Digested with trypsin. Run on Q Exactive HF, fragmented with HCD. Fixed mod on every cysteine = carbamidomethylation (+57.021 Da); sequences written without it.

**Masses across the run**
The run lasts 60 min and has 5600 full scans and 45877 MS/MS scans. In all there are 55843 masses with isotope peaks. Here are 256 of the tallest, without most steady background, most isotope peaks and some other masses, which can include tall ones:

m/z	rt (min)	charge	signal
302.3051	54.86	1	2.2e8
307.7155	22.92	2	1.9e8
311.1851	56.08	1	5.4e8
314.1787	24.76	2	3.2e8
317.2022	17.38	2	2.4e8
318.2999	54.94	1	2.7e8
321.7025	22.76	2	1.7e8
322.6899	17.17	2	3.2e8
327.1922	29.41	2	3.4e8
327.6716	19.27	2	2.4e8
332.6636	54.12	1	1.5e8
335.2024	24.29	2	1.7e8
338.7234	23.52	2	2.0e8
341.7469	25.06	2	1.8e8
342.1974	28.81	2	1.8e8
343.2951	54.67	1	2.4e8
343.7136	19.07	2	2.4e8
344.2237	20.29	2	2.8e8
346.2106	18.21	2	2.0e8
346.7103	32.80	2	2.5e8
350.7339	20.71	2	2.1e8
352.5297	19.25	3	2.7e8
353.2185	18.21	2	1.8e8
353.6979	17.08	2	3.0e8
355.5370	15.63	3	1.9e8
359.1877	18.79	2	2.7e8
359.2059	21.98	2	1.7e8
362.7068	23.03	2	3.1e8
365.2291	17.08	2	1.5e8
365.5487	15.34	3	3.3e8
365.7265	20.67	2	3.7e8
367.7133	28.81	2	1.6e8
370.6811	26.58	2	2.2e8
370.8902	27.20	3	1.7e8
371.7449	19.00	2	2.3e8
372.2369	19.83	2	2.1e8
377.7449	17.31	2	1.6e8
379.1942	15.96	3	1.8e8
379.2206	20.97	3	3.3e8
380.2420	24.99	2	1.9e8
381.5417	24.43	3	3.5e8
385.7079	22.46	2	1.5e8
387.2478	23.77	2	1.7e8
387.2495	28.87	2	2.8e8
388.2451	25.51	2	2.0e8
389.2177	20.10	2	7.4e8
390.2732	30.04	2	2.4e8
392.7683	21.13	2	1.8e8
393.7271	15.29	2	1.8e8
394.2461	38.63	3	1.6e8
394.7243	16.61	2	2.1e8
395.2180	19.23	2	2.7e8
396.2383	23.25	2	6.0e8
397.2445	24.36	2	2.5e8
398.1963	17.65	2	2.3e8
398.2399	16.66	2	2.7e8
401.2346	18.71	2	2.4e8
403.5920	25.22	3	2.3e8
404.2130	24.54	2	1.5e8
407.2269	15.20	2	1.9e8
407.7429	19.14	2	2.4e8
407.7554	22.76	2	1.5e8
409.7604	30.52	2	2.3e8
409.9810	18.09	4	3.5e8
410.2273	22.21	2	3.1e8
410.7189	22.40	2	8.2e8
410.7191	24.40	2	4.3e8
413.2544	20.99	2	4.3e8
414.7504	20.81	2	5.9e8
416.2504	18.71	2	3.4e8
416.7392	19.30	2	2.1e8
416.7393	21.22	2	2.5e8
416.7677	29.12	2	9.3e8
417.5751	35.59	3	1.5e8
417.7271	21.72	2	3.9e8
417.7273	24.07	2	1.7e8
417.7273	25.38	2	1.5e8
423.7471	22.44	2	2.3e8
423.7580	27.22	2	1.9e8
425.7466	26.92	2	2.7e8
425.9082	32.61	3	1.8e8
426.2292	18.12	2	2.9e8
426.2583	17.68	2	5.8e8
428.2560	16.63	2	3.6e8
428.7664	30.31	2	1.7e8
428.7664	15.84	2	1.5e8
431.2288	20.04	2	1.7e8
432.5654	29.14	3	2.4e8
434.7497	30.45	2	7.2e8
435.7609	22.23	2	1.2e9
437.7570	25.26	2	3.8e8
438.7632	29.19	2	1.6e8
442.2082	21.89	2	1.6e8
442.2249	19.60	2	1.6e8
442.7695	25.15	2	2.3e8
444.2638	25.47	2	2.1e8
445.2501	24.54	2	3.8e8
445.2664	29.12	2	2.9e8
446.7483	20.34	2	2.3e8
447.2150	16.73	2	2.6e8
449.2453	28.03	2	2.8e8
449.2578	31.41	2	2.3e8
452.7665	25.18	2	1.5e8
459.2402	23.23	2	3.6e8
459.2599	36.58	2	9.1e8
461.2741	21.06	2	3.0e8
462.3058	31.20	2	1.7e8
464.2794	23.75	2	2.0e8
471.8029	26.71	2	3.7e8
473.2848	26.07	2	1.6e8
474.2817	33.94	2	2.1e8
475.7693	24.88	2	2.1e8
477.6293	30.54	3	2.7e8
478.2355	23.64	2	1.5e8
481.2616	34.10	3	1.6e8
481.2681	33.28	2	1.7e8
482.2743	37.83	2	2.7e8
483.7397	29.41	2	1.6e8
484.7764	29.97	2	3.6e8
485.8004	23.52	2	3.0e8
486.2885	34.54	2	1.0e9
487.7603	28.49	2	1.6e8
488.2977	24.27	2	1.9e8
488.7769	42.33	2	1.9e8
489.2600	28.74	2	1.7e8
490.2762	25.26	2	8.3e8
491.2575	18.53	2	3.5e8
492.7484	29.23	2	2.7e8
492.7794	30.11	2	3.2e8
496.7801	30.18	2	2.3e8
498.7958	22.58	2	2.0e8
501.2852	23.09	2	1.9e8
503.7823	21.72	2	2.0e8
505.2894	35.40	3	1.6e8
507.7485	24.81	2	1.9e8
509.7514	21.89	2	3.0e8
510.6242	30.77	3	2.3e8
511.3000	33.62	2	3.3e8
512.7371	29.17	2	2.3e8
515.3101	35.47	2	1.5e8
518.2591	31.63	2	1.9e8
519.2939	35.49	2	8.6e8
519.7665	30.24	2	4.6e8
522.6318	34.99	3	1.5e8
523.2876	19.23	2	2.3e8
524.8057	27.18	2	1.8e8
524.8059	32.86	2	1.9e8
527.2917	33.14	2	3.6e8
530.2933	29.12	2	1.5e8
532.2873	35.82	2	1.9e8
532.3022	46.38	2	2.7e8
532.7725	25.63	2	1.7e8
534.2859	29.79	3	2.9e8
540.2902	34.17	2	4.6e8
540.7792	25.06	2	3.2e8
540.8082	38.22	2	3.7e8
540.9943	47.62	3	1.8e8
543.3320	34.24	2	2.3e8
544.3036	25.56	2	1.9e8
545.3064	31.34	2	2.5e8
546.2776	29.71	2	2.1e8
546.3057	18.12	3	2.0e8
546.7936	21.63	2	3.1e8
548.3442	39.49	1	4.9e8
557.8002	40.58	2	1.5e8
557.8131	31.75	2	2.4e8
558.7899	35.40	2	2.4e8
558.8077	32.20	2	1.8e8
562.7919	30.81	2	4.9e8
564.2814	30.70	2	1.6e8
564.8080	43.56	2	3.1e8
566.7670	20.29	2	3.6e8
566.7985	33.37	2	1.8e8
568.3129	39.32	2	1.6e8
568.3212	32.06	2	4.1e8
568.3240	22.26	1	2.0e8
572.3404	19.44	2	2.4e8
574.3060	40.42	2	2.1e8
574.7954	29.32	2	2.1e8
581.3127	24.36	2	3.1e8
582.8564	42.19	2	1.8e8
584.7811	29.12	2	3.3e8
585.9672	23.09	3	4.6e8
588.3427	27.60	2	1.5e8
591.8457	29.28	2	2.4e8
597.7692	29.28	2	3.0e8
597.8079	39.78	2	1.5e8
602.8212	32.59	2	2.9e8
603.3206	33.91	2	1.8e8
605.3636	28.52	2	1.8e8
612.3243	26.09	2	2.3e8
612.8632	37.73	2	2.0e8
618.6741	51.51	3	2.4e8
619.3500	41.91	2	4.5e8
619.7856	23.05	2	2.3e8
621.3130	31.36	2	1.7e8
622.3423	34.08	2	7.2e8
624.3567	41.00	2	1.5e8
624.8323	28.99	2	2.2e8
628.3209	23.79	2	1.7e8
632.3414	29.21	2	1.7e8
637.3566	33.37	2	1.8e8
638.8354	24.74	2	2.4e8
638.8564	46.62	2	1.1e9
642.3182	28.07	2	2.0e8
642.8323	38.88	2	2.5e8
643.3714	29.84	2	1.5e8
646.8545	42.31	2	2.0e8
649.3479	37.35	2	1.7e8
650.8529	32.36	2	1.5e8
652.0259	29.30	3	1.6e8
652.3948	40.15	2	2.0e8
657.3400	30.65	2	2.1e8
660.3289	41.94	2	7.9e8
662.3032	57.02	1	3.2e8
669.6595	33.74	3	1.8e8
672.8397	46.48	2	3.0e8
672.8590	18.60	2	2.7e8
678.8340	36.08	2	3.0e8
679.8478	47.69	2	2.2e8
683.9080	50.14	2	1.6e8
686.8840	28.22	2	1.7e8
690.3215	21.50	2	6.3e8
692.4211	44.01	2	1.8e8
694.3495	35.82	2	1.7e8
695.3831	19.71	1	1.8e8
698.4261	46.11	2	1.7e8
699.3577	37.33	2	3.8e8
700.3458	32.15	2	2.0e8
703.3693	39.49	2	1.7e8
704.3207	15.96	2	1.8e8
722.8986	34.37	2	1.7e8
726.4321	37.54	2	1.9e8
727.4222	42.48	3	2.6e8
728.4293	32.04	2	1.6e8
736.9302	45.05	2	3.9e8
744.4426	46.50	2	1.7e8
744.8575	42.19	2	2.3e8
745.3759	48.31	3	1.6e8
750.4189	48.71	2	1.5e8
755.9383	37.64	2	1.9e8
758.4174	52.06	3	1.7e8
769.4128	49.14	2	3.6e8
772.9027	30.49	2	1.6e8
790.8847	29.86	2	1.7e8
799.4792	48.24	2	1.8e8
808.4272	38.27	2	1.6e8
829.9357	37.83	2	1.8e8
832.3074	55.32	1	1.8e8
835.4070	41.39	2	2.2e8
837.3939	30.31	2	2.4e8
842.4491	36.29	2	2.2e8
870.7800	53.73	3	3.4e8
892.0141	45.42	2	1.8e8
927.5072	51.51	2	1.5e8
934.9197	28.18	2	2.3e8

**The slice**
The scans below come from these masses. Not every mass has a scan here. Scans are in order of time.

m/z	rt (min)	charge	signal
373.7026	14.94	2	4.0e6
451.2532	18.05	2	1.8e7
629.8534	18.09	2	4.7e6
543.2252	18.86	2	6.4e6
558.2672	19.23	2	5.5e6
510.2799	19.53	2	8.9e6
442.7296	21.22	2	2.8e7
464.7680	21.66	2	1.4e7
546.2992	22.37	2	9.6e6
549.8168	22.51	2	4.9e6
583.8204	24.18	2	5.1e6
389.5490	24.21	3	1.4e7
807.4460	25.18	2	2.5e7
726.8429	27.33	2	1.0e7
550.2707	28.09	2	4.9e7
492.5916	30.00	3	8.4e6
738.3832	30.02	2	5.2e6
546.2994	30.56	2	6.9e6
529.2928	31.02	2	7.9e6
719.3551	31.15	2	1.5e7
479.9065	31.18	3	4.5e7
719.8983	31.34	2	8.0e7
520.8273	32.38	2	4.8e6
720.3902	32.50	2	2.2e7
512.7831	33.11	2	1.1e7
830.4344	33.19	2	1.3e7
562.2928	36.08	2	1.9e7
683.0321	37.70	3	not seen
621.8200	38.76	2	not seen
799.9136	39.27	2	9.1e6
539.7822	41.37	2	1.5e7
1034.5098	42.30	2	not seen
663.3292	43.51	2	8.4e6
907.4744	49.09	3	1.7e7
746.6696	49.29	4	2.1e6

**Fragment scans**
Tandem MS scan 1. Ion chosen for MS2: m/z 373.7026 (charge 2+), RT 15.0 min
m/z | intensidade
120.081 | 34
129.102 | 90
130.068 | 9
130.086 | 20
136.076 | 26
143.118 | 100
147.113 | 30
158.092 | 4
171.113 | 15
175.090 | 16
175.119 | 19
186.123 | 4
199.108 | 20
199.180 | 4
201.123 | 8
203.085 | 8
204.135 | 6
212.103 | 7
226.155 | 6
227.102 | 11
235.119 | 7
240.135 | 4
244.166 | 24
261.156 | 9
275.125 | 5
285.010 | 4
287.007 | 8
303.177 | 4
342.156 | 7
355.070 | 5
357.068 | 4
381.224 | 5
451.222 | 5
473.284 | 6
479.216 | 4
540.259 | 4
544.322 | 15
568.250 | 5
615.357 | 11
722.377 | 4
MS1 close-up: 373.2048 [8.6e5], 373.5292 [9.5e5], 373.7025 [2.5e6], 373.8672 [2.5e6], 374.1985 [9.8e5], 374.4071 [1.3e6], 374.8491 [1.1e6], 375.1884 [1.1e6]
Likeliest peptide: MAAGLGAR
Certainty: high
Alternatives: none found
Assigned peaks: {"175.119": "y1", "303.177": "y3", "473.284": "y5", "544.322": "y6", "615.357": "y7", "203.085": "b2", "158.092": "y1-NH3", "175.090": "a2"}

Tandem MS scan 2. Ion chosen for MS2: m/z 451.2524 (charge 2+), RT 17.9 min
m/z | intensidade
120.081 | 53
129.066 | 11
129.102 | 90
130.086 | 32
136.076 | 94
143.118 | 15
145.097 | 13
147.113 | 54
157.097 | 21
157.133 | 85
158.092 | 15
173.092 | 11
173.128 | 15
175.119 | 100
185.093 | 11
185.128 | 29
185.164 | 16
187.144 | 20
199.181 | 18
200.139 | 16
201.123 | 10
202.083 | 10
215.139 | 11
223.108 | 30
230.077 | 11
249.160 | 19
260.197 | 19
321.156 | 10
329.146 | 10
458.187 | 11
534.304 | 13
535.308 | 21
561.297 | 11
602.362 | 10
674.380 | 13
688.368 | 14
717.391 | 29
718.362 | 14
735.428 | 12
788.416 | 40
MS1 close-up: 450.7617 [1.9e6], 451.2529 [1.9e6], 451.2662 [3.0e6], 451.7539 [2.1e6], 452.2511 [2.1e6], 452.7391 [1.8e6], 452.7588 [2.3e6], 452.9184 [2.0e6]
Likeliest peptide: ALDENVLK
Certainty: low
Alternatives: IADNVEIK (very low); AIDDNILK (very low)
Different peptides fit this precursor.
Assigned peaks for the leading candidate: {"147.113": "y1", "260.197": "y2", "185.128": "b2", "129.102": "y1-H2O", "130.086": "y1-NH3", "157.133": "a2", "458.187": "int DENV"}

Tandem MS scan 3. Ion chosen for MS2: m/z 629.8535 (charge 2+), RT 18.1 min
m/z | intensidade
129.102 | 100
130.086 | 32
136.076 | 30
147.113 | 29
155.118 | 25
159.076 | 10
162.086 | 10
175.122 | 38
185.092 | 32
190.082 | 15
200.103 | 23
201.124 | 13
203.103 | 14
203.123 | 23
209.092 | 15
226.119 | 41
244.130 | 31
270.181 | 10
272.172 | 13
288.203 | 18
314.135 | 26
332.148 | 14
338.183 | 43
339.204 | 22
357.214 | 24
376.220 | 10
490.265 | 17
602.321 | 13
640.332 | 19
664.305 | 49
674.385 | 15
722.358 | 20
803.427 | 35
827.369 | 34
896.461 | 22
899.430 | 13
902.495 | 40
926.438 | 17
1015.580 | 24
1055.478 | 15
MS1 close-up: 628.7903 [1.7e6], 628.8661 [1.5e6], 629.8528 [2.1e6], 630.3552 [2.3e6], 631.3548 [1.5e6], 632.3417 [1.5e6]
Likeliest peptide: DKLVEAINTQK
Certainty: very high
Alternatives: none found
Assigned peaks: {"147.113": "y1", "376.220": "y3", "490.265": "y4", "674.385": "y6", "803.427": "y7", "902.495": "y8", "1015.580": "y9", "244.130": "b2", "357.214": "b3", "129.102": "y1-H2O", "130.086": "y1-NH3", "226.119": "b2-H2O", "339.204": "b3-H2O"}

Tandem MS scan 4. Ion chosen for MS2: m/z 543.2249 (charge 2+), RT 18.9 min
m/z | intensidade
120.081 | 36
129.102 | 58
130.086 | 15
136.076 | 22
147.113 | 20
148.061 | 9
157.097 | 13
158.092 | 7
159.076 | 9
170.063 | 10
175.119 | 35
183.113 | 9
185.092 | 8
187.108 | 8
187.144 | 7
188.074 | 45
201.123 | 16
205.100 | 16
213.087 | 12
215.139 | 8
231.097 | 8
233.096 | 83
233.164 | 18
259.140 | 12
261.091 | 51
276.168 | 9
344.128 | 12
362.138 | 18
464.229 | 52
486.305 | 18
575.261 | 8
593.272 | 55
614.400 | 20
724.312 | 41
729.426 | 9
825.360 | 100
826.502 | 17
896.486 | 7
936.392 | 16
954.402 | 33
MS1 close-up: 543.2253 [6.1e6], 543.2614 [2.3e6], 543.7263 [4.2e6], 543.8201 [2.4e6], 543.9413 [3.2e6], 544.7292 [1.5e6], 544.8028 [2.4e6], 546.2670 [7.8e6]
Likeliest peptide: METMEGMTR
Certainty: very high
Alternatives: none found
Assigned peaks: {"175.119": "y1", "276.168": "y2", "464.229": "y4", "593.272": "y5", "724.312": "y6", "825.360": "y7", "954.402": "y8", "261.091": "b2", "362.138": "b3", "158.092": "y1-NH3", "259.140": "y2-NH3", "575.261": "y5-H2O", "936.392": "y8-H2O", "344.128": "b3-H2O", "233.096": "a2", "213.087": "int ET-H2O", "231.097": "int ET"}

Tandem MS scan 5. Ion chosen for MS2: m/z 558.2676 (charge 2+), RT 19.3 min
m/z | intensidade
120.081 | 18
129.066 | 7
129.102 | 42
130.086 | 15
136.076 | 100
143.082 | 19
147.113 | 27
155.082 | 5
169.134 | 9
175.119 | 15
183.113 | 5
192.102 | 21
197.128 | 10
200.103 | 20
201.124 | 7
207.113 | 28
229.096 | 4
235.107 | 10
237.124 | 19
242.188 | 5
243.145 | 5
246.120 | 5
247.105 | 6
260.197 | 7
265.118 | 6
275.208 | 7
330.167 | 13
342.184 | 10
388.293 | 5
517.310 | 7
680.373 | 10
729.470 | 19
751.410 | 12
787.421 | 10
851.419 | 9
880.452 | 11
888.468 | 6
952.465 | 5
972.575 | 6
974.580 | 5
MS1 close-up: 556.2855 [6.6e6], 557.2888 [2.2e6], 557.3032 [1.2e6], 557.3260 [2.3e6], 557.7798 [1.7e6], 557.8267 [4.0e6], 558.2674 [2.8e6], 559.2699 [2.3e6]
Likeliest peptide: YTSM(+15.99)EDIIK
Certainty: very high
Alternatives: none found
Assigned peaks: {"147.113": "y1", "260.197": "y2", "851.419": "y7", "952.465": "y8", "265.118": "b2", "129.102": "y1-H2O", "130.086": "y1-NH3", "242.188": "y2-H2O", "787.421": "y7-CH4SO", "888.468": "y8-CH4SO", "247.105": "b2-H2O", "237.124": "a2", "136.076": "Imm-Y"}

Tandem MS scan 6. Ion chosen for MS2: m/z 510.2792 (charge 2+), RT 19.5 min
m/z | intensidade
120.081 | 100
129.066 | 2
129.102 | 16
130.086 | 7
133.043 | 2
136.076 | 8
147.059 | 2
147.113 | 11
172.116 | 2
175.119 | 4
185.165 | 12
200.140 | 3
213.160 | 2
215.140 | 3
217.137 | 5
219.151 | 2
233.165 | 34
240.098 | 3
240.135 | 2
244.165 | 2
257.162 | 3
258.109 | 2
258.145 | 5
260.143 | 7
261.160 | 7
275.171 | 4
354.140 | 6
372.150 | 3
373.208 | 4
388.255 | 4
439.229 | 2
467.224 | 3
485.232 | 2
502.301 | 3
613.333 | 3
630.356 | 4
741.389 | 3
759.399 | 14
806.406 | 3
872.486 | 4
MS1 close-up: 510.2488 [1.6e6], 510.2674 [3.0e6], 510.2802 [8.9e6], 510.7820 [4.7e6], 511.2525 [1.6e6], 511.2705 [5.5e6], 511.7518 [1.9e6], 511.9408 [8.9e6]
Likeliest peptide: FLEQNLQK
Certainty: very high
Alternatives: none found
Assigned peaks: {"147.113": "y1", "275.171": "y2", "388.255": "y3", "502.301": "y4", "630.356": "y5", "759.399": "y6", "872.486": "y7", "261.160": "b2", "129.102": "y1-H2O", "130.086": "y1-NH3", "257.162": "y2-H2O", "258.145": "y2-NH3", "613.333": "y5-NH3", "741.389": "y6-H2O", "233.165": "a2", "240.098": "int EQ-H2O", "258.109": "int EQ", "354.140": "int EQN-H2O", "372.150": "int EQN", "485.232": "int LEQN", "120.081": "Imm-F"}

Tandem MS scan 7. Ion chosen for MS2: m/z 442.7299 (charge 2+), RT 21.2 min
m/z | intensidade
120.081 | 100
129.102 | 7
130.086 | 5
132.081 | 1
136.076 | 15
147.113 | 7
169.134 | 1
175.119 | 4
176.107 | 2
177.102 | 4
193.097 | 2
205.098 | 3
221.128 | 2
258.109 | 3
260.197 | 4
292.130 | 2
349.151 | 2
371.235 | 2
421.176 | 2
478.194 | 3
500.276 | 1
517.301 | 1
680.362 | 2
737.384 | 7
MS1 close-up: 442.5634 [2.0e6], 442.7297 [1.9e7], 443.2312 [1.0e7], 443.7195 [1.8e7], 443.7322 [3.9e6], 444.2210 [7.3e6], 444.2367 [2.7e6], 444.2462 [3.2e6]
Likeliest peptide: FGYQEIK
Certainty: very high
Alternatives: none found
Assigned peaks: {"147.113": "y1", "260.197": "y2", "517.301": "y4", "680.362": "y5", "737.384": "y6", "205.098": "b2", "129.102": "y1-H2O", "130.086": "y1-NH3", "500.276": "y4-NH3", "177.102": "a2", "258.109": "int QE", "292.130": "int YQ", "349.151": "int GYQ", "421.176": "int YQE", "478.194": "int GYQE", "120.081": "Imm-F", "136.076": "Imm-Y"}

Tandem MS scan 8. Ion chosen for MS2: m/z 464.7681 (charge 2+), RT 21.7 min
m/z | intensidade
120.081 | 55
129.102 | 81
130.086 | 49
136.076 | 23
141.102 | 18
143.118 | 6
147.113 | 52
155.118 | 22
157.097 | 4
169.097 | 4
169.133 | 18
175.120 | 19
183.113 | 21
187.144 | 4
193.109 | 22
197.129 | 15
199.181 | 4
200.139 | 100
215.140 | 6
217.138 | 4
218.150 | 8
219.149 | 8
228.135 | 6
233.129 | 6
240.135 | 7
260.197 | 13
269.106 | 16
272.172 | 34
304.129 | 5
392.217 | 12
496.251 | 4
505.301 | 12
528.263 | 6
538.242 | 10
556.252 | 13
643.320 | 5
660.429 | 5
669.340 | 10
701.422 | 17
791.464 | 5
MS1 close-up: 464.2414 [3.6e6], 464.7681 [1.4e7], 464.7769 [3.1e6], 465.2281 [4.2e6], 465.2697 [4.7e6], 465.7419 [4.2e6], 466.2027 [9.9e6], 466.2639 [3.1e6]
Likeliest peptide: HMSSLLLK
Certainty: very high
Alternatives: none found
Assigned peaks: {"147.113": "y1", "260.197": "y2", "660.429": "y6", "791.464": "y7", "269.106": "b2", "556.252": "b5", "669.340": "b6", "129.102": "y1-H2O", "130.086": "y1-NH3", "538.242": "b5-H2O", "528.263": "a5"}

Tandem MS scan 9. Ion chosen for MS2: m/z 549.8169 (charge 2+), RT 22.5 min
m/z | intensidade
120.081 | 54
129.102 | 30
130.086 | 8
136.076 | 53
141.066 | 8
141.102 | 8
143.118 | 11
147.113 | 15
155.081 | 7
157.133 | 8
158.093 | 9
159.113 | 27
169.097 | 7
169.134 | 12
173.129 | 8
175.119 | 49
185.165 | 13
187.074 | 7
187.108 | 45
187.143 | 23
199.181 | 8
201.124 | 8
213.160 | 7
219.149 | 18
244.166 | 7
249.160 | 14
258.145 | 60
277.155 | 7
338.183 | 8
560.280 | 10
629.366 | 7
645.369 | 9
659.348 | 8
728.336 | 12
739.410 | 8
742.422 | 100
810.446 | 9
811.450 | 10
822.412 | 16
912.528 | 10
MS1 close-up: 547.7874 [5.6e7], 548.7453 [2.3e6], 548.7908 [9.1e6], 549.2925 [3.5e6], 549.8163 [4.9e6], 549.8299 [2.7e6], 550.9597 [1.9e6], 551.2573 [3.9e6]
Likeliest peptide: SVAVPGVSQVR
Certainty: very high
Alternatives: none found
Assigned peaks: {"175.119": "y1", "645.369": "y6", "742.422": "y7", "912.528": "y9", "187.108": "b2", "258.145": "b3", "158.093": "y1-NH3", "169.097": "b2-H2O", "159.113": "a2", "155.081": "int PG"}

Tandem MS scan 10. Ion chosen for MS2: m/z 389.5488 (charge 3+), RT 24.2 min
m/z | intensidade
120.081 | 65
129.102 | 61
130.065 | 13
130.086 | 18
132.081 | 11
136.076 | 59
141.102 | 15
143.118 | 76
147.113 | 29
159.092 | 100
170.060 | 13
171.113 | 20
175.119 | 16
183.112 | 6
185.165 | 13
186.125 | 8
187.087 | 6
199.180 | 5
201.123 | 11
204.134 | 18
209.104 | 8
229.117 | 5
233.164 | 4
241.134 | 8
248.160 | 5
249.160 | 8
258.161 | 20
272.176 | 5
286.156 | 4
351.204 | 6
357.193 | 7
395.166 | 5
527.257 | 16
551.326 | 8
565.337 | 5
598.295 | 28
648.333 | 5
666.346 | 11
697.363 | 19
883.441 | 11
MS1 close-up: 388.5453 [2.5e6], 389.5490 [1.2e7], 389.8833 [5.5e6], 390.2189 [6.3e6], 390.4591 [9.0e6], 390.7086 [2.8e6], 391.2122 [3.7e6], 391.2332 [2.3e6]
Likeliest peptide: LGIWVAHGEGK
Certainty: very high
Alternatives: none found
Assigned peaks: {"147.113": "y1", "204.134": "y2", "527.257": "y5", "598.295": "y6", "697.363": "y7", "883.441": "y8", "171.113": "b2", "129.102": "y1-H2O", "130.086": "y1-NH3", "186.125": "y2-H2O", "187.087": "y4-NH3++", "143.118": "a2", "209.104": "int AH", "258.161": "int WV-CO", "286.156": "int WV", "357.193": "int GIW", "395.166": "int AHGE", "159.092": "Imm-W"}

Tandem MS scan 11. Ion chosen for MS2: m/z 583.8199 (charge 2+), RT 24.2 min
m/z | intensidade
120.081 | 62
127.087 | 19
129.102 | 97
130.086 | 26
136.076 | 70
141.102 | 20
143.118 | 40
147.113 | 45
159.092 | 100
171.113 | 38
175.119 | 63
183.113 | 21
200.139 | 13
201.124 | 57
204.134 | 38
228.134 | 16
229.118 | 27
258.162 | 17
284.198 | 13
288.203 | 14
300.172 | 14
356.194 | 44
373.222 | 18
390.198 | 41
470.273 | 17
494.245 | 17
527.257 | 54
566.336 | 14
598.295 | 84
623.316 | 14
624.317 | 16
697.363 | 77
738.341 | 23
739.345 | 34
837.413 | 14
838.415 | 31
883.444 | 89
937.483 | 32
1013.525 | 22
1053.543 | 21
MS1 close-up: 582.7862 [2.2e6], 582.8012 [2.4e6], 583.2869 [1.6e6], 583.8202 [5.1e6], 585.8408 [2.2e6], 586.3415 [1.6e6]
The same neutral mass as scan 10, in a different charge state and at about the same time. The peaks in common include that scan's b2, y1, y2, y5, y6, y7 and y8.
Likeliest peptide: LGIWVAHGEGK
Certainty: very high
Alternatives: none found
Assigned peaks: {"147.113": "y1", "204.134": "y2", "390.198": "y4", "527.257": "y5", "598.295": "y6", "697.363": "y7", "883.444": "y8", "1053.543": "y10", "171.113": "b2", "284.198": "b3", "470.273": "b4", "129.102": "y1-H2O", "130.086": "y1-NH3", "143.118": "a2", "300.172": "int IW", "159.092": "Imm-W"}

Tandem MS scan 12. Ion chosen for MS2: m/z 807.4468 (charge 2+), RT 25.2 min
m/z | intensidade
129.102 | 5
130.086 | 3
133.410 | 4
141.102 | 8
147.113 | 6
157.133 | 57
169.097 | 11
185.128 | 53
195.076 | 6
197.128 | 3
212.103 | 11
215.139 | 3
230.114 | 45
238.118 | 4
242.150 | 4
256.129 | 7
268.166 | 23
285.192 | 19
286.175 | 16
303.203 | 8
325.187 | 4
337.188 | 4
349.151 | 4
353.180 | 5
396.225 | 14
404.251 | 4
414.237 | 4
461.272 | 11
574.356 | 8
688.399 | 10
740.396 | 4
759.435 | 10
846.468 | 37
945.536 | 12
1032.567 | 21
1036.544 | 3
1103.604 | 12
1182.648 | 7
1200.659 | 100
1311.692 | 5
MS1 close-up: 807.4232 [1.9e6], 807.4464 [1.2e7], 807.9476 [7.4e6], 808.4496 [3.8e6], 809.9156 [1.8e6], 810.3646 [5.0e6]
Likeliest peptide: ALTQPASVSANLGGTVK
Certainty: very high
Alternatives: none found
Assigned peaks: {"147.113": "y1", "404.251": "y4", "461.272": "y5", "574.356": "y6", "688.399": "y7", "759.435": "y8", "846.468": "y9", "945.536": "y10", "1032.567": "y11", "1103.604": "y12", "1200.659": "y13", "185.128": "b2", "286.175": "b3", "414.237": "b4", "129.102": "y1-H2O", "130.086": "y1-NH3", "1182.648": "y13-H2O", "1311.692": "y14-NH3", "268.166": "b3-H2O", "396.225": "b4-H2O", "157.133": "a2", "141.102": "int PA-CO", "169.097": "int PA", "197.128": "int LT-H2O", "212.103": "int TQ-H2O", "215.139": "int LT", "230.114": "int TQ", "238.118": "int PAS-H2O", "256.129": "int PAS"}

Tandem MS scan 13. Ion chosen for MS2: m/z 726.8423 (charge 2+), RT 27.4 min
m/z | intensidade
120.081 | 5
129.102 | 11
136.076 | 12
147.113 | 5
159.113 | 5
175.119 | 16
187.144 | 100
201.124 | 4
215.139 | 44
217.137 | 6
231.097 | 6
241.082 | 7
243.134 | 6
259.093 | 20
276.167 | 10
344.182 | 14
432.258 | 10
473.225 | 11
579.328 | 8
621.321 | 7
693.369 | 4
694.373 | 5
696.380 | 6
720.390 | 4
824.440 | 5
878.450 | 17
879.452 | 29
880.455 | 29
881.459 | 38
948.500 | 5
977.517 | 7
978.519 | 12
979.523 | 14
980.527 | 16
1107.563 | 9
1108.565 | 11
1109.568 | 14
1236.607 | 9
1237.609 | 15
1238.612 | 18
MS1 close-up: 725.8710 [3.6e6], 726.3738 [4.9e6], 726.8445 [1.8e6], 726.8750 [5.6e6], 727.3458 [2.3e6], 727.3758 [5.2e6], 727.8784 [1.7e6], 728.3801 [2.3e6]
Likeliest peptide: GMGGAMDLVSSAQTK
Certainty: high
Alternatives: none found
Assigned peaks: {"147.113": "y1", "621.321": "y6", "720.390": "y7", "948.500": "y9", "129.102": "y1-H2O"}
Likely interfering peptide: TLEEVGQNFGVTR [z=2] - y1 175.119, b2 215.139, y2 276.167, b3 344.182, y4 432.258, b4 473.225, y5 579.328, y6 693.369, y8 878.450, y9 977.517

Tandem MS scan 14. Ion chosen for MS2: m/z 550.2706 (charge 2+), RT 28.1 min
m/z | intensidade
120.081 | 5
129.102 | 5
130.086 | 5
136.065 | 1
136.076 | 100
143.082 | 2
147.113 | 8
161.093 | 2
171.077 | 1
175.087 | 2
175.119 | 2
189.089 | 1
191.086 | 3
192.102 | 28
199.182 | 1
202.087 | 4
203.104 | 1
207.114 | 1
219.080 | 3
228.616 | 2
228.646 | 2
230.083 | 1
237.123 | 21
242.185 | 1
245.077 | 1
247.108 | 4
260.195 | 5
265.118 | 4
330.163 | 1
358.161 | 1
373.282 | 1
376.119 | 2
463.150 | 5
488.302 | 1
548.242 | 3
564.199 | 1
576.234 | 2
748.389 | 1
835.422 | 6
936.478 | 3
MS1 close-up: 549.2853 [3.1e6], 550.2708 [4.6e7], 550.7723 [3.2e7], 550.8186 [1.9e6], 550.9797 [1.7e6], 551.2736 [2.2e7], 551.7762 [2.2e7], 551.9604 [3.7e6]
Relative to scan 5, the neutral mass is about 15.99 Da lighter. The peaks in common include scan 5's b2, y1 and y2. Shifted by that mass: that scan's y7 to 835.422, y8 to 936.478.
Likeliest peptide: YTSMEDIIK
Certainty: very high
Alternatives: none found
Assigned peaks: {"147.113": "y1", "260.195": "y2", "373.282": "y3", "488.302": "y4", "748.389": "y6", "835.422": "y7", "936.478": "y8", "265.118": "b2", "129.102": "y1-H2O", "130.086": "y1-NH3", "242.185": "y2-H2O", "247.108": "b2-H2O", "237.123": "a2", "191.086": "int SM-CO", "219.080": "int SM", "245.077": "int ED", "358.161": "int EDI", "376.119": "int MED", "463.150": "int SMED", "136.076": "Imm-Y"}

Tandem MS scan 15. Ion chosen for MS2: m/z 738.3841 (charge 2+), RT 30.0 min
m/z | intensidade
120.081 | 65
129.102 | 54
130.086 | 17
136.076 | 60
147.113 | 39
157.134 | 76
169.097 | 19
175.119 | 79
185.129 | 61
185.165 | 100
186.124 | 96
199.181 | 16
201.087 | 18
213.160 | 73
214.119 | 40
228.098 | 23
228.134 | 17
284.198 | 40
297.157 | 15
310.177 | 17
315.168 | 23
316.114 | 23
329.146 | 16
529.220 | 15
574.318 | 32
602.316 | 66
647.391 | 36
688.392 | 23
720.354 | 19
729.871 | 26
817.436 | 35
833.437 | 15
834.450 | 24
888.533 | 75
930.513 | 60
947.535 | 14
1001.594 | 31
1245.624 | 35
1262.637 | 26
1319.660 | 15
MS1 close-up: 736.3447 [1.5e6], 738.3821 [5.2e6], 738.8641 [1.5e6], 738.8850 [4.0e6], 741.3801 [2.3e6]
Likeliest peptide: NVDEAIEFINRR
Certainty: high
Alternatives: none found
Assigned peaks: {"175.119": "y1", "834.450": "y6", "947.535": "y7", "574.318": "y9++", "1262.637": "y10", "214.119": "b2", "329.146": "b3", "529.220": "b5", "688.392": "y5-NH3", "817.436": "y6-NH3", "930.513": "y7-NH3", "1245.624": "y10-NH3", "186.124": "a2", "729.871": "precursor-NH3++", "316.114": "int DEA", "120.081": "Imm-F"}

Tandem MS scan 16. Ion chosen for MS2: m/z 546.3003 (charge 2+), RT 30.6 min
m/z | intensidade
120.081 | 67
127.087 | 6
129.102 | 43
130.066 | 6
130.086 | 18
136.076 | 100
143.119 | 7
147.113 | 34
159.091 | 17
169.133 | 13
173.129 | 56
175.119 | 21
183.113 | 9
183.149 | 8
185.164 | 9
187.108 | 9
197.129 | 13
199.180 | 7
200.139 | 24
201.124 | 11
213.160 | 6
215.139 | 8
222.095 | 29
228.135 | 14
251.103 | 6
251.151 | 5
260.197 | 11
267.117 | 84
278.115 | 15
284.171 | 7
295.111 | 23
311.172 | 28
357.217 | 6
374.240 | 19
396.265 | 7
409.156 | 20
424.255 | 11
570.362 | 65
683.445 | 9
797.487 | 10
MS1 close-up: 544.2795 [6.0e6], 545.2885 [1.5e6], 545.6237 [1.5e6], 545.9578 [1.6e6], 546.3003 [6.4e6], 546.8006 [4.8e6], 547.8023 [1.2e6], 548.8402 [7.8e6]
Likeliest peptide: MYNIPVNLK
Certainty: very high
Alternatives: none found
Assigned peaks: {"147.113": "y1", "260.197": "y2", "374.240": "y3", "570.362": "y5", "683.445": "y6", "797.487": "y7", "295.111": "b2", "409.156": "b3", "129.102": "y1-H2O", "130.086": "y1-NH3", "357.217": "y3-NH3", "267.117": "a2", "169.133": "int PV-CO", "197.129": "int PV", "200.139": "int NI-CO", "228.135": "int NI", "278.115": "int YN", "311.172": "int PVN", "424.255": "int NIPV", "136.076": "Imm-Y"}

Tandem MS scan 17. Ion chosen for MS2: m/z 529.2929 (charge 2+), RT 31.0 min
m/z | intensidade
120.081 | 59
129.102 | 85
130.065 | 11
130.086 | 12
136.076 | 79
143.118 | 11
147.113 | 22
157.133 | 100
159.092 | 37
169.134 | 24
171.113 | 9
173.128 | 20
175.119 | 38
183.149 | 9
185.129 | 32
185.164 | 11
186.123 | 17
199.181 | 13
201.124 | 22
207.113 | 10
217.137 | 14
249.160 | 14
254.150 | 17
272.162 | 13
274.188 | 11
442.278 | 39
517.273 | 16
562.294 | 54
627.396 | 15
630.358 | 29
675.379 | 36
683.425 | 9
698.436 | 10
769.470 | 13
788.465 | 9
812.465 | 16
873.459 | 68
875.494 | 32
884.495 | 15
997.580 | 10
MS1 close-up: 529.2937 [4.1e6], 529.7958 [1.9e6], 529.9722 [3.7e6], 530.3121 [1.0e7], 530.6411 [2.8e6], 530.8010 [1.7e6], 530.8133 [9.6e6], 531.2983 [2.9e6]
Likeliest peptide: unknown

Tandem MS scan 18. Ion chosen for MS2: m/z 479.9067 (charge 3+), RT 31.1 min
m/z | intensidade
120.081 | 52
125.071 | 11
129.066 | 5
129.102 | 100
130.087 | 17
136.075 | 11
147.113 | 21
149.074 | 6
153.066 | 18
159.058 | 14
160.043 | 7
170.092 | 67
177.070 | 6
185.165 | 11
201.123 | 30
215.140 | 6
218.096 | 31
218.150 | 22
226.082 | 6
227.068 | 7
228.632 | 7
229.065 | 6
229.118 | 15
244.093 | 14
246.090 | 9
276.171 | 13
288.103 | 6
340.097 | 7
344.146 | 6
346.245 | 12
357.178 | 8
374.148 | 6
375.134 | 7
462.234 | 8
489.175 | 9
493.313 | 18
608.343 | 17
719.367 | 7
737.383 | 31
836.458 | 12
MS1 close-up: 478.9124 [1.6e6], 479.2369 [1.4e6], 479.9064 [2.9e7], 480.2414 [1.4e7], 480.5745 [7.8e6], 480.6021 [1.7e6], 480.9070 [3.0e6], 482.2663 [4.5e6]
Likeliest peptide: NMQDLVEDFKAK
Certainty: very high
Alternatives: none found
Assigned peaks: {"147.113": "y1", "218.150": "y2", "346.245": "y3", "493.313": "y4", "608.343": "y5", "737.383": "y6", "836.458": "y7", "246.090": "b2", "374.148": "b3", "489.175": "b4", "129.102": "y1-H2O", "130.087": "y1-NH3", "201.123": "y2-NH3", "719.367": "y6-H2O", "229.065": "b2-NH3", "218.096": "a2", "229.118": "int DL", "244.093": "int QD", "276.171": "int FK", "344.146": "int VED", "357.178": "int QDL", "375.134": "int MQD", "462.234": "int DFKA", "120.081": "Imm-F"}

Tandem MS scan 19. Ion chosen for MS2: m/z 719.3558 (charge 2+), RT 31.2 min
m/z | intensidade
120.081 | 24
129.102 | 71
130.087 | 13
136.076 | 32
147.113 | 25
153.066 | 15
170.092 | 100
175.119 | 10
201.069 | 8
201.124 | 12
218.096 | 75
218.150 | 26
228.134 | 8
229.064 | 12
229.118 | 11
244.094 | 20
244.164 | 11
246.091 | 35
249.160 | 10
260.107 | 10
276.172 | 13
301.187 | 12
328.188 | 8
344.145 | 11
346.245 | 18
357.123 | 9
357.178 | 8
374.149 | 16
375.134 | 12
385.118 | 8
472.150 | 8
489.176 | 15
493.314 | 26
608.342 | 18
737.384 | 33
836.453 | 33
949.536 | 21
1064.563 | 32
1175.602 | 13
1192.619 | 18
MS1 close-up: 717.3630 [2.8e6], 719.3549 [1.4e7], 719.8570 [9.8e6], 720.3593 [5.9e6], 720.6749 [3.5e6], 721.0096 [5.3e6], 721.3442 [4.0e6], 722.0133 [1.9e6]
The same neutral mass as scan 18, in a different charge state and at about the same time. Shared peaks include that scan's b4, y1, y2, y3, y4, y5, y6 and y7.
Likeliest peptide: NMQDLVEDFKAK
Certainty: very high
Alternatives: none found
Assigned peaks: {"147.113": "y1", "218.150": "y2", "346.245": "y3", "493.314": "y4", "608.342": "y5", "737.384": "y6", "836.453": "y7", "949.536": "y8", "1064.563": "y9", "1192.619": "y10", "246.091": "b2", "374.149": "b3", "489.176": "b4", "129.102": "y1-H2O", "130.087": "y1-NH3", "201.124": "y2-NH3", "1175.602": "y10-NH3", "229.064": "b2-NH3", "357.123": "b3-NH3", "472.150": "b4-NH3", "218.096": "a2", "229.118": "int DL", "244.094": "int QD", "260.107": "int MQ", "276.172": "int FK", "328.188": "int DLV", "344.145": "int VED", "357.178": "int QDL", "375.134": "int MQD", "120.081": "Imm-F"}

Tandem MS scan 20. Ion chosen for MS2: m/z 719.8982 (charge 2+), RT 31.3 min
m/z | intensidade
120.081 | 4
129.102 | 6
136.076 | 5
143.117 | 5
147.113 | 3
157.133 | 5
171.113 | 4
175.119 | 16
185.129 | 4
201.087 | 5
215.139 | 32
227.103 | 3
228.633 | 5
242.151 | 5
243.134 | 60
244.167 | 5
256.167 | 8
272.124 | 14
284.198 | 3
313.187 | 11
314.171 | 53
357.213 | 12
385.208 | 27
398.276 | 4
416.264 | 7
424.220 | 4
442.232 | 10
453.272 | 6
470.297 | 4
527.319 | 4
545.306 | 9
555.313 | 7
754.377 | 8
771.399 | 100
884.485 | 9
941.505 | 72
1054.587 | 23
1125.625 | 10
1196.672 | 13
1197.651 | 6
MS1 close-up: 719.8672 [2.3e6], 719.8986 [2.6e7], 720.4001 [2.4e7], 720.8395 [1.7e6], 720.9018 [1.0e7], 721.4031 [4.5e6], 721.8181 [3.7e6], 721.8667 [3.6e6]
Likeliest peptide: LEAAIGIPEEQLR
Certainty: very high
Alternatives: none found
Assigned peaks: {"175.119": "y1", "416.264": "y3", "545.306": "y4", "771.399": "y6", "884.485": "y7", "941.505": "y8", "1054.587": "y9", "1125.625": "y10", "1196.672": "y11", "243.134": "b2", "314.171": "b3", "385.208": "b4", "555.313": "b6", "754.377": "y6-NH3", "215.139": "a2", "357.213": "a4", "527.319": "a6", "143.117": "int IG-CO", "157.133": "int AI-CO", "171.113": "int IG", "185.129": "int AI", "201.087": "int EA", "227.103": "int PE", "242.151": "int QL", "256.167": "int AAI", "272.124": "int EAA", "284.198": "int IGI", "313.187": "int AAIG"}

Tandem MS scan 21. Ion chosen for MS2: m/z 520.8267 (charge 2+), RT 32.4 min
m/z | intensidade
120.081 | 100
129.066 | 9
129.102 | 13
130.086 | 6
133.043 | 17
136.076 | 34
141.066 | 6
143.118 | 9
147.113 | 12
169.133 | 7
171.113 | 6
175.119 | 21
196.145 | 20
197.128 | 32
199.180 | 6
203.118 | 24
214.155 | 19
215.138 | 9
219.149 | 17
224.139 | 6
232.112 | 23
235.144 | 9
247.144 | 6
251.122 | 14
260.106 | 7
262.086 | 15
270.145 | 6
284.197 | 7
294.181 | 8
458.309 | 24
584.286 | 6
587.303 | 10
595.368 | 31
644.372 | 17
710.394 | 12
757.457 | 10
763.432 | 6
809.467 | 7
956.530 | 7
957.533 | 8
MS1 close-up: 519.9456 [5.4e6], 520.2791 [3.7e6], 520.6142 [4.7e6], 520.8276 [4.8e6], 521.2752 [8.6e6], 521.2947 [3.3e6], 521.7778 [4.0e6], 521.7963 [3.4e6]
Likeliest peptide: GLIITSAIPR
Certainty: high
Alternatives: none found
Assigned peaks: {"175.119": "y1", "644.372": "y6", "757.457": "y7", "171.113": "b2", "284.197": "b3", "143.118": "a2"}
Likely interfering peptide: QLTCVFVDHGLLR [z=3] - y4 458.309, y5 595.368, y6 710.394, y7 809.467, y8 956.530

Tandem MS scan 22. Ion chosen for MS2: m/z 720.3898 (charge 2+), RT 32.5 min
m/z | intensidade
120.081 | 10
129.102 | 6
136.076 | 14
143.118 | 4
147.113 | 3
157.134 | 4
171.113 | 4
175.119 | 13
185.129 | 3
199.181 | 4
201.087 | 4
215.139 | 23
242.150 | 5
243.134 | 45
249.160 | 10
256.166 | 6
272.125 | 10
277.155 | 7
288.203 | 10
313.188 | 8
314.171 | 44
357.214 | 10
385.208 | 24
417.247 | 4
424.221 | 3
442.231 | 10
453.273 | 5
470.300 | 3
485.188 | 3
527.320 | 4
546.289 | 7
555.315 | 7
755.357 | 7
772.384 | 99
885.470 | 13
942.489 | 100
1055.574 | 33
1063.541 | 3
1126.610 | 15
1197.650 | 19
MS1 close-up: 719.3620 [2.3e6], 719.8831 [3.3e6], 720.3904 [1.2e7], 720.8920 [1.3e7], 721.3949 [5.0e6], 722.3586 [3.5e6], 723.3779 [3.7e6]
Compared with scan 20, this peptide measures about 0.98 Da heavier. The peaks in common include scan 20's b2, b3, b4, b6 and y1. Shifted by that mass: that scan's y3 to 417.247, y4 to 546.289, y6 to 772.384, y7 to 885.470, y8 to 942.489.
Likeliest peptide: LEAAIGIPEEQ(+0.98)LR
Certainty: very high
Alternatives: none found
Assigned peaks: {"175.119": "y1", "288.203": "y2", "417.247": "y3", "546.289": "y4", "772.384": "y6", "885.470": "y7", "942.489": "y8", "1055.574": "y9", "1126.610": "y10", "1197.650": "y11", "243.134": "b2", "314.171": "b3", "385.208": "b4", "555.315": "b6", "755.357": "y6-NH3", "215.139": "a2", "357.214": "a4", "527.320": "a6", "143.118": "int IG-CO", "157.134": "int AI-CO", "171.113": "int IG", "185.129": "int AI", "201.087": "int EA", "242.150": "int AIG", "256.166": "int AAI", "272.125": "int EAA", "313.188": "int AAIG", "485.188": "int PEEQ(+0.98)"}

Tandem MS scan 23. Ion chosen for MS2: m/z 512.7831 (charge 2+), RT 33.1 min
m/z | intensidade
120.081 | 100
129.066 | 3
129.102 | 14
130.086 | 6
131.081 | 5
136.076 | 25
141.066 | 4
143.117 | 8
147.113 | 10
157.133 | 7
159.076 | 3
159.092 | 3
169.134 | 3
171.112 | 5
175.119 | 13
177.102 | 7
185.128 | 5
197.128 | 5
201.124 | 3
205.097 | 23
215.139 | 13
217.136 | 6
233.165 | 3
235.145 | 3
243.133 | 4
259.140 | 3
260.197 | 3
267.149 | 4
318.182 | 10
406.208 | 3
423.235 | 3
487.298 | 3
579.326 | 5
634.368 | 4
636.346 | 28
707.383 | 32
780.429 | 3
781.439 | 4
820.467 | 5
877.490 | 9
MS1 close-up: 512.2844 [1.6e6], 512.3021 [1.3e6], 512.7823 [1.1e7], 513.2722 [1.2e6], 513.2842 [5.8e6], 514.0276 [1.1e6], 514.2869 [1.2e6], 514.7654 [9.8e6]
Likeliest peptide: FGLAGGVFTR
Certainty: very high
Alternatives: none found
Assigned peaks: {"175.119": "y1", "423.235": "y3", "579.326": "y5", "636.346": "y6", "707.383": "y7", "820.467": "y8", "877.490": "y9", "205.097": "b2", "318.182": "b3", "259.140": "y2-NH3", "406.208": "y3-NH3", "177.102": "a2", "129.066": "int AG", "143.117": "int GL-CO", "157.133": "int LA-CO", "171.112": "int GL", "185.128": "int LA", "120.081": "Imm-F"}

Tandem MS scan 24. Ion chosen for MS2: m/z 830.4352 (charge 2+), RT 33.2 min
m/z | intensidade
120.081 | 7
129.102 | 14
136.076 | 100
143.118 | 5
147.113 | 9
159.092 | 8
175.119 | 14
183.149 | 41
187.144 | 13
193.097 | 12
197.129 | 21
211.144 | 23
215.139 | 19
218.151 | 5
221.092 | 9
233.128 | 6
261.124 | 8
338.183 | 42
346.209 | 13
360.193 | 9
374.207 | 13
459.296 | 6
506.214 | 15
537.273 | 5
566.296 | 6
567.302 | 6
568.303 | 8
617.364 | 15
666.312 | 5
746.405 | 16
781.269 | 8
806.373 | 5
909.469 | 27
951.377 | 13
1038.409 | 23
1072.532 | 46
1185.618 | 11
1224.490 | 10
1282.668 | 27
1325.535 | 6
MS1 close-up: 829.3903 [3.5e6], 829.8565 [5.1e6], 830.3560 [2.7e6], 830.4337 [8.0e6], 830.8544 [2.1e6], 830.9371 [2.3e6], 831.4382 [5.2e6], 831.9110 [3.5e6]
Likeliest peptide: ITYPIYYEGTIGAAK
Certainty: very high
Alternatives: none found
Assigned peaks: {"147.113": "y1", "218.151": "y2", "346.209": "y4", "459.296": "y5", "617.364": "y7", "746.405": "y8", "909.469": "y9", "1072.532": "y10", "1185.618": "y11", "1282.668": "y12", "215.139": "b2", "129.102": "y1-H2O", "197.129": "b2-H2O", "360.193": "b3-H2O", "187.144": "a2", "183.149": "int PI-CO", "211.144": "int PI", "233.128": "int YP-CO", "261.124": "int YP", "374.207": "int YPI", "537.273": "int YPIY", "666.312": "int PIYYE", "136.076": "Imm-Y"}

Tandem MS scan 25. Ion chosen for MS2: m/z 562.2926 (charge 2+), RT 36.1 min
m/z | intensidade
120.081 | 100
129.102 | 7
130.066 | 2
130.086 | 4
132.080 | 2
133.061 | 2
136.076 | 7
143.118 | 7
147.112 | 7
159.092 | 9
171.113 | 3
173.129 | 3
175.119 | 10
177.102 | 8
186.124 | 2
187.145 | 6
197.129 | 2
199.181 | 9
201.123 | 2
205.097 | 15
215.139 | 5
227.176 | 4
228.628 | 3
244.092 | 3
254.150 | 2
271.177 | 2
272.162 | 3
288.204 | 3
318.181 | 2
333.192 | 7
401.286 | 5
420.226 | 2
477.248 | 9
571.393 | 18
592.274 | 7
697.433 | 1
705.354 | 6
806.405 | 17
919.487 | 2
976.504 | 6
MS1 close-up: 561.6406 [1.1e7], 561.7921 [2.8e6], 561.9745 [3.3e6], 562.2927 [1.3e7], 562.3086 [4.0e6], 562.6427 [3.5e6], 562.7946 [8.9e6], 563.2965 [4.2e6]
Likeliest peptide: FGITLDGSWK
Certainty: very high
Alternatives: none found
Assigned peaks: {"147.112": "y1", "333.192": "y2", "420.226": "y3", "477.248": "y4", "592.274": "y5", "705.354": "y6", "806.405": "y7", "919.487": "y8", "976.504": "y9", "205.097": "b2", "318.181": "b3", "129.102": "y1-H2O", "130.086": "y1-NH3", "177.102": "a2", "143.118": "int GI-CO", "171.113": "int GI", "187.145": "int IT-CO", "197.129": "int IT-H2O", "215.139": "int IT", "254.150": "int GIT-H2O", "272.162": "int GIT", "120.081": "Imm-F", "159.092": "Imm-W"}

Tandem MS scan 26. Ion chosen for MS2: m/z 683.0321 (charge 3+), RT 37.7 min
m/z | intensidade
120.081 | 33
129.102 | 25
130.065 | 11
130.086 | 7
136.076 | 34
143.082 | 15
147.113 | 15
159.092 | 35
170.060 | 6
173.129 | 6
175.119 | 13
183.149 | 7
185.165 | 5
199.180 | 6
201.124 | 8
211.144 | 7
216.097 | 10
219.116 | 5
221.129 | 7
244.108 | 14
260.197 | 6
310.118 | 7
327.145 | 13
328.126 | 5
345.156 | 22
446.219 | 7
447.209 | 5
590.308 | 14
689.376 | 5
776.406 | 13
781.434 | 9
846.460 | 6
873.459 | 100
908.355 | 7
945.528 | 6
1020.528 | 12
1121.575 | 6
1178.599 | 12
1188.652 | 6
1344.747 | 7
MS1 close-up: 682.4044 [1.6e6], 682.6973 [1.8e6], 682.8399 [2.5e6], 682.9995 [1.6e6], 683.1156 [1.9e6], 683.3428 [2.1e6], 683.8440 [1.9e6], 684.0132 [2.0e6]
Likeliest peptide: AASQGSSIGVEIVEKAEELK picked at isotope +2
Certainty: high
Alternatives: none found
Assigned peaks: {"147.113": "y1", "260.197": "y2", "846.460": "y7", "945.528": "y8", "143.082": "b2", "129.102": "y1-H2O", "130.086": "y1-NH3"}

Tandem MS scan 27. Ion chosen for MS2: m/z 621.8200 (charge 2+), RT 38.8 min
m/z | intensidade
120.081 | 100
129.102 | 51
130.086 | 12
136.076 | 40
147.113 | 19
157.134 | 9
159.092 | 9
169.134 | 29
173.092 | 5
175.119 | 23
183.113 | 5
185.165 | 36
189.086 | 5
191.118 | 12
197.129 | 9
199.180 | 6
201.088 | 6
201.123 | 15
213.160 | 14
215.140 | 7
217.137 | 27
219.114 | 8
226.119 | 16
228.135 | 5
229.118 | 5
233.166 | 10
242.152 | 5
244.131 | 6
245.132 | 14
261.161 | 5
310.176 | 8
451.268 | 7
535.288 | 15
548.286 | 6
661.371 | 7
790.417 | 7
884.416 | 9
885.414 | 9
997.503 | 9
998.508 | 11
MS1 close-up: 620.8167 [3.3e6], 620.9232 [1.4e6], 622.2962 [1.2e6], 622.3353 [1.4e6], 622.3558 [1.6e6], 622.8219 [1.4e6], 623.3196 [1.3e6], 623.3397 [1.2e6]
Likeliest peptide: no peptide assigned

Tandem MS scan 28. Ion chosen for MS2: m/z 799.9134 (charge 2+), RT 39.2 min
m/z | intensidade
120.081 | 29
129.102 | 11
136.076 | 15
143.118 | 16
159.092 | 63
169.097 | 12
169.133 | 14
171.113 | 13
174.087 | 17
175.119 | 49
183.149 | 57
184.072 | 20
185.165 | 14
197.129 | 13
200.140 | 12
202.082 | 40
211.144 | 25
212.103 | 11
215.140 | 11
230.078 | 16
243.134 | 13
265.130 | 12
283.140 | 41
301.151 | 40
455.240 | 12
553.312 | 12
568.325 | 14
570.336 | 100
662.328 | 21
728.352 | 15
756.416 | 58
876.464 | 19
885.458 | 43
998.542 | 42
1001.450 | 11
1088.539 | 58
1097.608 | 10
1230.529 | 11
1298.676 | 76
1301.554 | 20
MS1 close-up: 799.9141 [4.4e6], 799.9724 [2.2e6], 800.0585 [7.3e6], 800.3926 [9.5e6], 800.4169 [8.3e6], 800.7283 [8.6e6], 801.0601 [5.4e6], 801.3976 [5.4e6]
Likeliest peptide: NSVPLPDTIGAIMDR
Certainty: high
Alternatives: none found
Assigned peaks: {"175.119": "y1", "662.328": "y6", "876.464": "y8", "1088.539": "y10", "1298.676": "y12", "202.082": "b2", "301.151": "b3", "184.072": "b2-H2O", "283.140": "b3-H2O", "174.087": "a2"}
Likely interfering peptide: VAFHLCSGENDAVLEWPALNR [z=3] - b2 171.113, b4 455.240, b5 568.325, y5 570.336, b6 728.352, y6 756.416, y7 885.458, y8 998.542, b9 1001.450, y9 1097.608, b12 1301.554

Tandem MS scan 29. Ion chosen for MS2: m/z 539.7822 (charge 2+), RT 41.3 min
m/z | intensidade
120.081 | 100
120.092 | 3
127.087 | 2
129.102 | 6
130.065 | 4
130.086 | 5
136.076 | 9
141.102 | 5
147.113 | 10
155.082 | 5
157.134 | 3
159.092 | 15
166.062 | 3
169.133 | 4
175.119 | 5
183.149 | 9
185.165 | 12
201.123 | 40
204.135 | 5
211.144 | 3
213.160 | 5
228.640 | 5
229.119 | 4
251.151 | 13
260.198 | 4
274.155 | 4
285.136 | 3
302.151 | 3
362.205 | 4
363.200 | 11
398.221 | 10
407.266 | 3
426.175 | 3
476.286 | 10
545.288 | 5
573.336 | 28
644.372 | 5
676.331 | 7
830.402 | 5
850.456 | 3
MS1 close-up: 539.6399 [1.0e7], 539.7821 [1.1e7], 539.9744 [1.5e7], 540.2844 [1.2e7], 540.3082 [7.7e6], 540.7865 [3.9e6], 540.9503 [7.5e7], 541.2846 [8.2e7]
Likeliest peptide: DLEQWFLK
Certainty: low
Alternatives: none found
Assigned peaks: {"147.113": "y1", "260.198": "y2", "407.266": "y3", "850.456": "y6", "229.119": "b2", "129.102": "y1-H2O", "130.086": "y1-NH3", "201.123": "a2", "120.081": "Imm-F", "159.092": "Imm-W"}

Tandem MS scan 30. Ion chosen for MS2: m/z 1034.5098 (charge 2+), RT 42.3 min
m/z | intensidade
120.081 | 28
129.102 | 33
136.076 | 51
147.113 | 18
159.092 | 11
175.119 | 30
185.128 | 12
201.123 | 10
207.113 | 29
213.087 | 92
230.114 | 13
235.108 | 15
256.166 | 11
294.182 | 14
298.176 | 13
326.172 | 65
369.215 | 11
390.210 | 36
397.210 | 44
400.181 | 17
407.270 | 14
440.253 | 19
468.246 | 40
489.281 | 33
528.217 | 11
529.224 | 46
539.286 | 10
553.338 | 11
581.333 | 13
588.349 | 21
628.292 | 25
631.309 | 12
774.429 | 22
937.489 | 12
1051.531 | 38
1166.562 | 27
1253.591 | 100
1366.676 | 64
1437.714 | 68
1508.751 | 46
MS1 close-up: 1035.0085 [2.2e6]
Likeliest peptide: AYPDLAALSDNYWVVTNR
Certainty: very high
Alternatives: none found
Assigned peaks: {"175.119": "y1", "390.210": "y3", "489.281": "y4", "588.349": "y5", "774.429": "y6", "937.489": "y7", "1051.531": "y8", "1166.562": "y9", "1253.591": "y10", "1366.676": "y11", "1437.714": "y12", "1508.751": "y13", "235.108": "b2", "631.309": "b6", "207.113": "a2", "185.128": "int LA", "201.123": "int LS", "213.087": "int PD", "256.166": "int LAA", "326.172": "int PDL", "397.210": "int PDLA", "468.246": "int PDLAA", "581.333": "int PDLAAL", "136.076": "Imm-Y", "159.092": "Imm-W"}

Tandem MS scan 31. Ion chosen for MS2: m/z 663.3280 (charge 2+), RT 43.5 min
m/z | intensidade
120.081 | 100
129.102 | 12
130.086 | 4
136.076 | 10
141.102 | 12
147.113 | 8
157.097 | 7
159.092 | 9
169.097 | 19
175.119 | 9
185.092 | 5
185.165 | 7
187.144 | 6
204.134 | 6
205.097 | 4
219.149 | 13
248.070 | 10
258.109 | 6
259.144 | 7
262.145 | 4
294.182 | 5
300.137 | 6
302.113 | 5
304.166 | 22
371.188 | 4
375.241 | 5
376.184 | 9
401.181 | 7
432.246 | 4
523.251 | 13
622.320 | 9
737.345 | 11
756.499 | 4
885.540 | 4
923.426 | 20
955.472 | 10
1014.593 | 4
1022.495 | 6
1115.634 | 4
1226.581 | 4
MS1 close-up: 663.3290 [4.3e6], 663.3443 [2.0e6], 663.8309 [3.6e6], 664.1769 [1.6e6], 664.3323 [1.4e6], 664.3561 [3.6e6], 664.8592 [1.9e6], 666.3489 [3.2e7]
Likeliest peptide: unassigned

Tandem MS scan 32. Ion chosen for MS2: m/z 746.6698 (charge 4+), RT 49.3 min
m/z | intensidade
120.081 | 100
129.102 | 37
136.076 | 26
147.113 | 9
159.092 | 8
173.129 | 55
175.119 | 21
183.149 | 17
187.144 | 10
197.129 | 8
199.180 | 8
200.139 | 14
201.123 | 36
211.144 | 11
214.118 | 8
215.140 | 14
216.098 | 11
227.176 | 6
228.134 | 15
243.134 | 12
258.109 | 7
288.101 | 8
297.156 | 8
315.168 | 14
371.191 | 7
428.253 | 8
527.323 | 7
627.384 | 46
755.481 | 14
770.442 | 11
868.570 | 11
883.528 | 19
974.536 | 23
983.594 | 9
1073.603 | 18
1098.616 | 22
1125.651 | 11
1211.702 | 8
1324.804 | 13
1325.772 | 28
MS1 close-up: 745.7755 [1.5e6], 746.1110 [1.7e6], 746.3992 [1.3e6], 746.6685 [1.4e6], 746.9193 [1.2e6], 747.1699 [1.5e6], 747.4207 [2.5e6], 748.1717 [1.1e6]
Likeliest peptide: SLLNVKDIIEFANTVNIDDIKPILER picked at isotope +1
Certainty: high
Alternatives: none found
Assigned peaks: {"175.119": "y1", "627.384": "y5", "755.481": "y6", "868.570": "y7", "983.594": "y8", "1098.616": "y9", "1211.702": "y10", "201.123": "b2", "428.253": "b4", "527.323": "b5", "770.442": "b7", "883.528": "b8", "1125.651": "b10", "173.129": "a2", "183.149": "int PI-CO", "199.180": "int LL-CO", "200.139": "int LN-CO", "211.144": "int PI", "214.118": "int NV", "215.140": "int IE-CO", "216.098": "int NT", "227.176": "int LL", "228.134": "int LN", "243.134": "int IE", "297.156": "int NTV-H2O", "315.168": "int NTV", "120.081": "Imm-F"}

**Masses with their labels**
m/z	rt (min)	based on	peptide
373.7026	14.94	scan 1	MAAGLGAR
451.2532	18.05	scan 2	ALDENVLK (uncertain)
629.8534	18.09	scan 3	DKLVEAINTQK
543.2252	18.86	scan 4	METMEGMTR
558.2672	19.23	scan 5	YTSM(+15.99)EDIIK
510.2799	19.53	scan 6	FLEQNLQK
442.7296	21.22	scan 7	FGYQEIK
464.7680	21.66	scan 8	HMSSLLLK
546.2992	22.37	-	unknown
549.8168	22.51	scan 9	SVAVPGVSQVR
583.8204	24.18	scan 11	LGIWVAHGEGK
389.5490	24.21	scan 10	LGIWVAHGEGK
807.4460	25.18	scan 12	ALTQPASVSANLGGTVK
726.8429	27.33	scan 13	GMGGAMDLVSSAQTK
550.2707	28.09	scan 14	YTSMEDIIK
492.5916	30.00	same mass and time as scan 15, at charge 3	NVDEAIEFINRR
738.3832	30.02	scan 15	NVDEAIEFINRR
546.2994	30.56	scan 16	MYNIPVNLK
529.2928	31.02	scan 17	unknown
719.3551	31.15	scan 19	NMQDLVEDFKAK
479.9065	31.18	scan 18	NMQDLVEDFKAK
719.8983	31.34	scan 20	LEAAIGIPEEQLR
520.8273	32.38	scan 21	GLIITSAIPR
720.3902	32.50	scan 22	LEAAIGIPEEQ(+0.98)LR
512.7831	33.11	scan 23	FGLAGGVFTR
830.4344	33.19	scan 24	ITYPIYYEGTIGAAK
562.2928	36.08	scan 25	FGITLDGSWK
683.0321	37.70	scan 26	AASQGSSIGVEIVEKAEELK picked at isotope +2
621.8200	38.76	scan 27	unknown
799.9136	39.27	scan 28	NSVPLPDTIGAIMDR
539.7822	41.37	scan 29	DLEQWFLK (only a guess)
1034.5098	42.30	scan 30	AYPDLAALSDNYWVVTNR
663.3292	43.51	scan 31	unknown
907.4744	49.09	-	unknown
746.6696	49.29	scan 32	SLLNVKDIIEFANTVNIDDIKPILER picked at isotope +1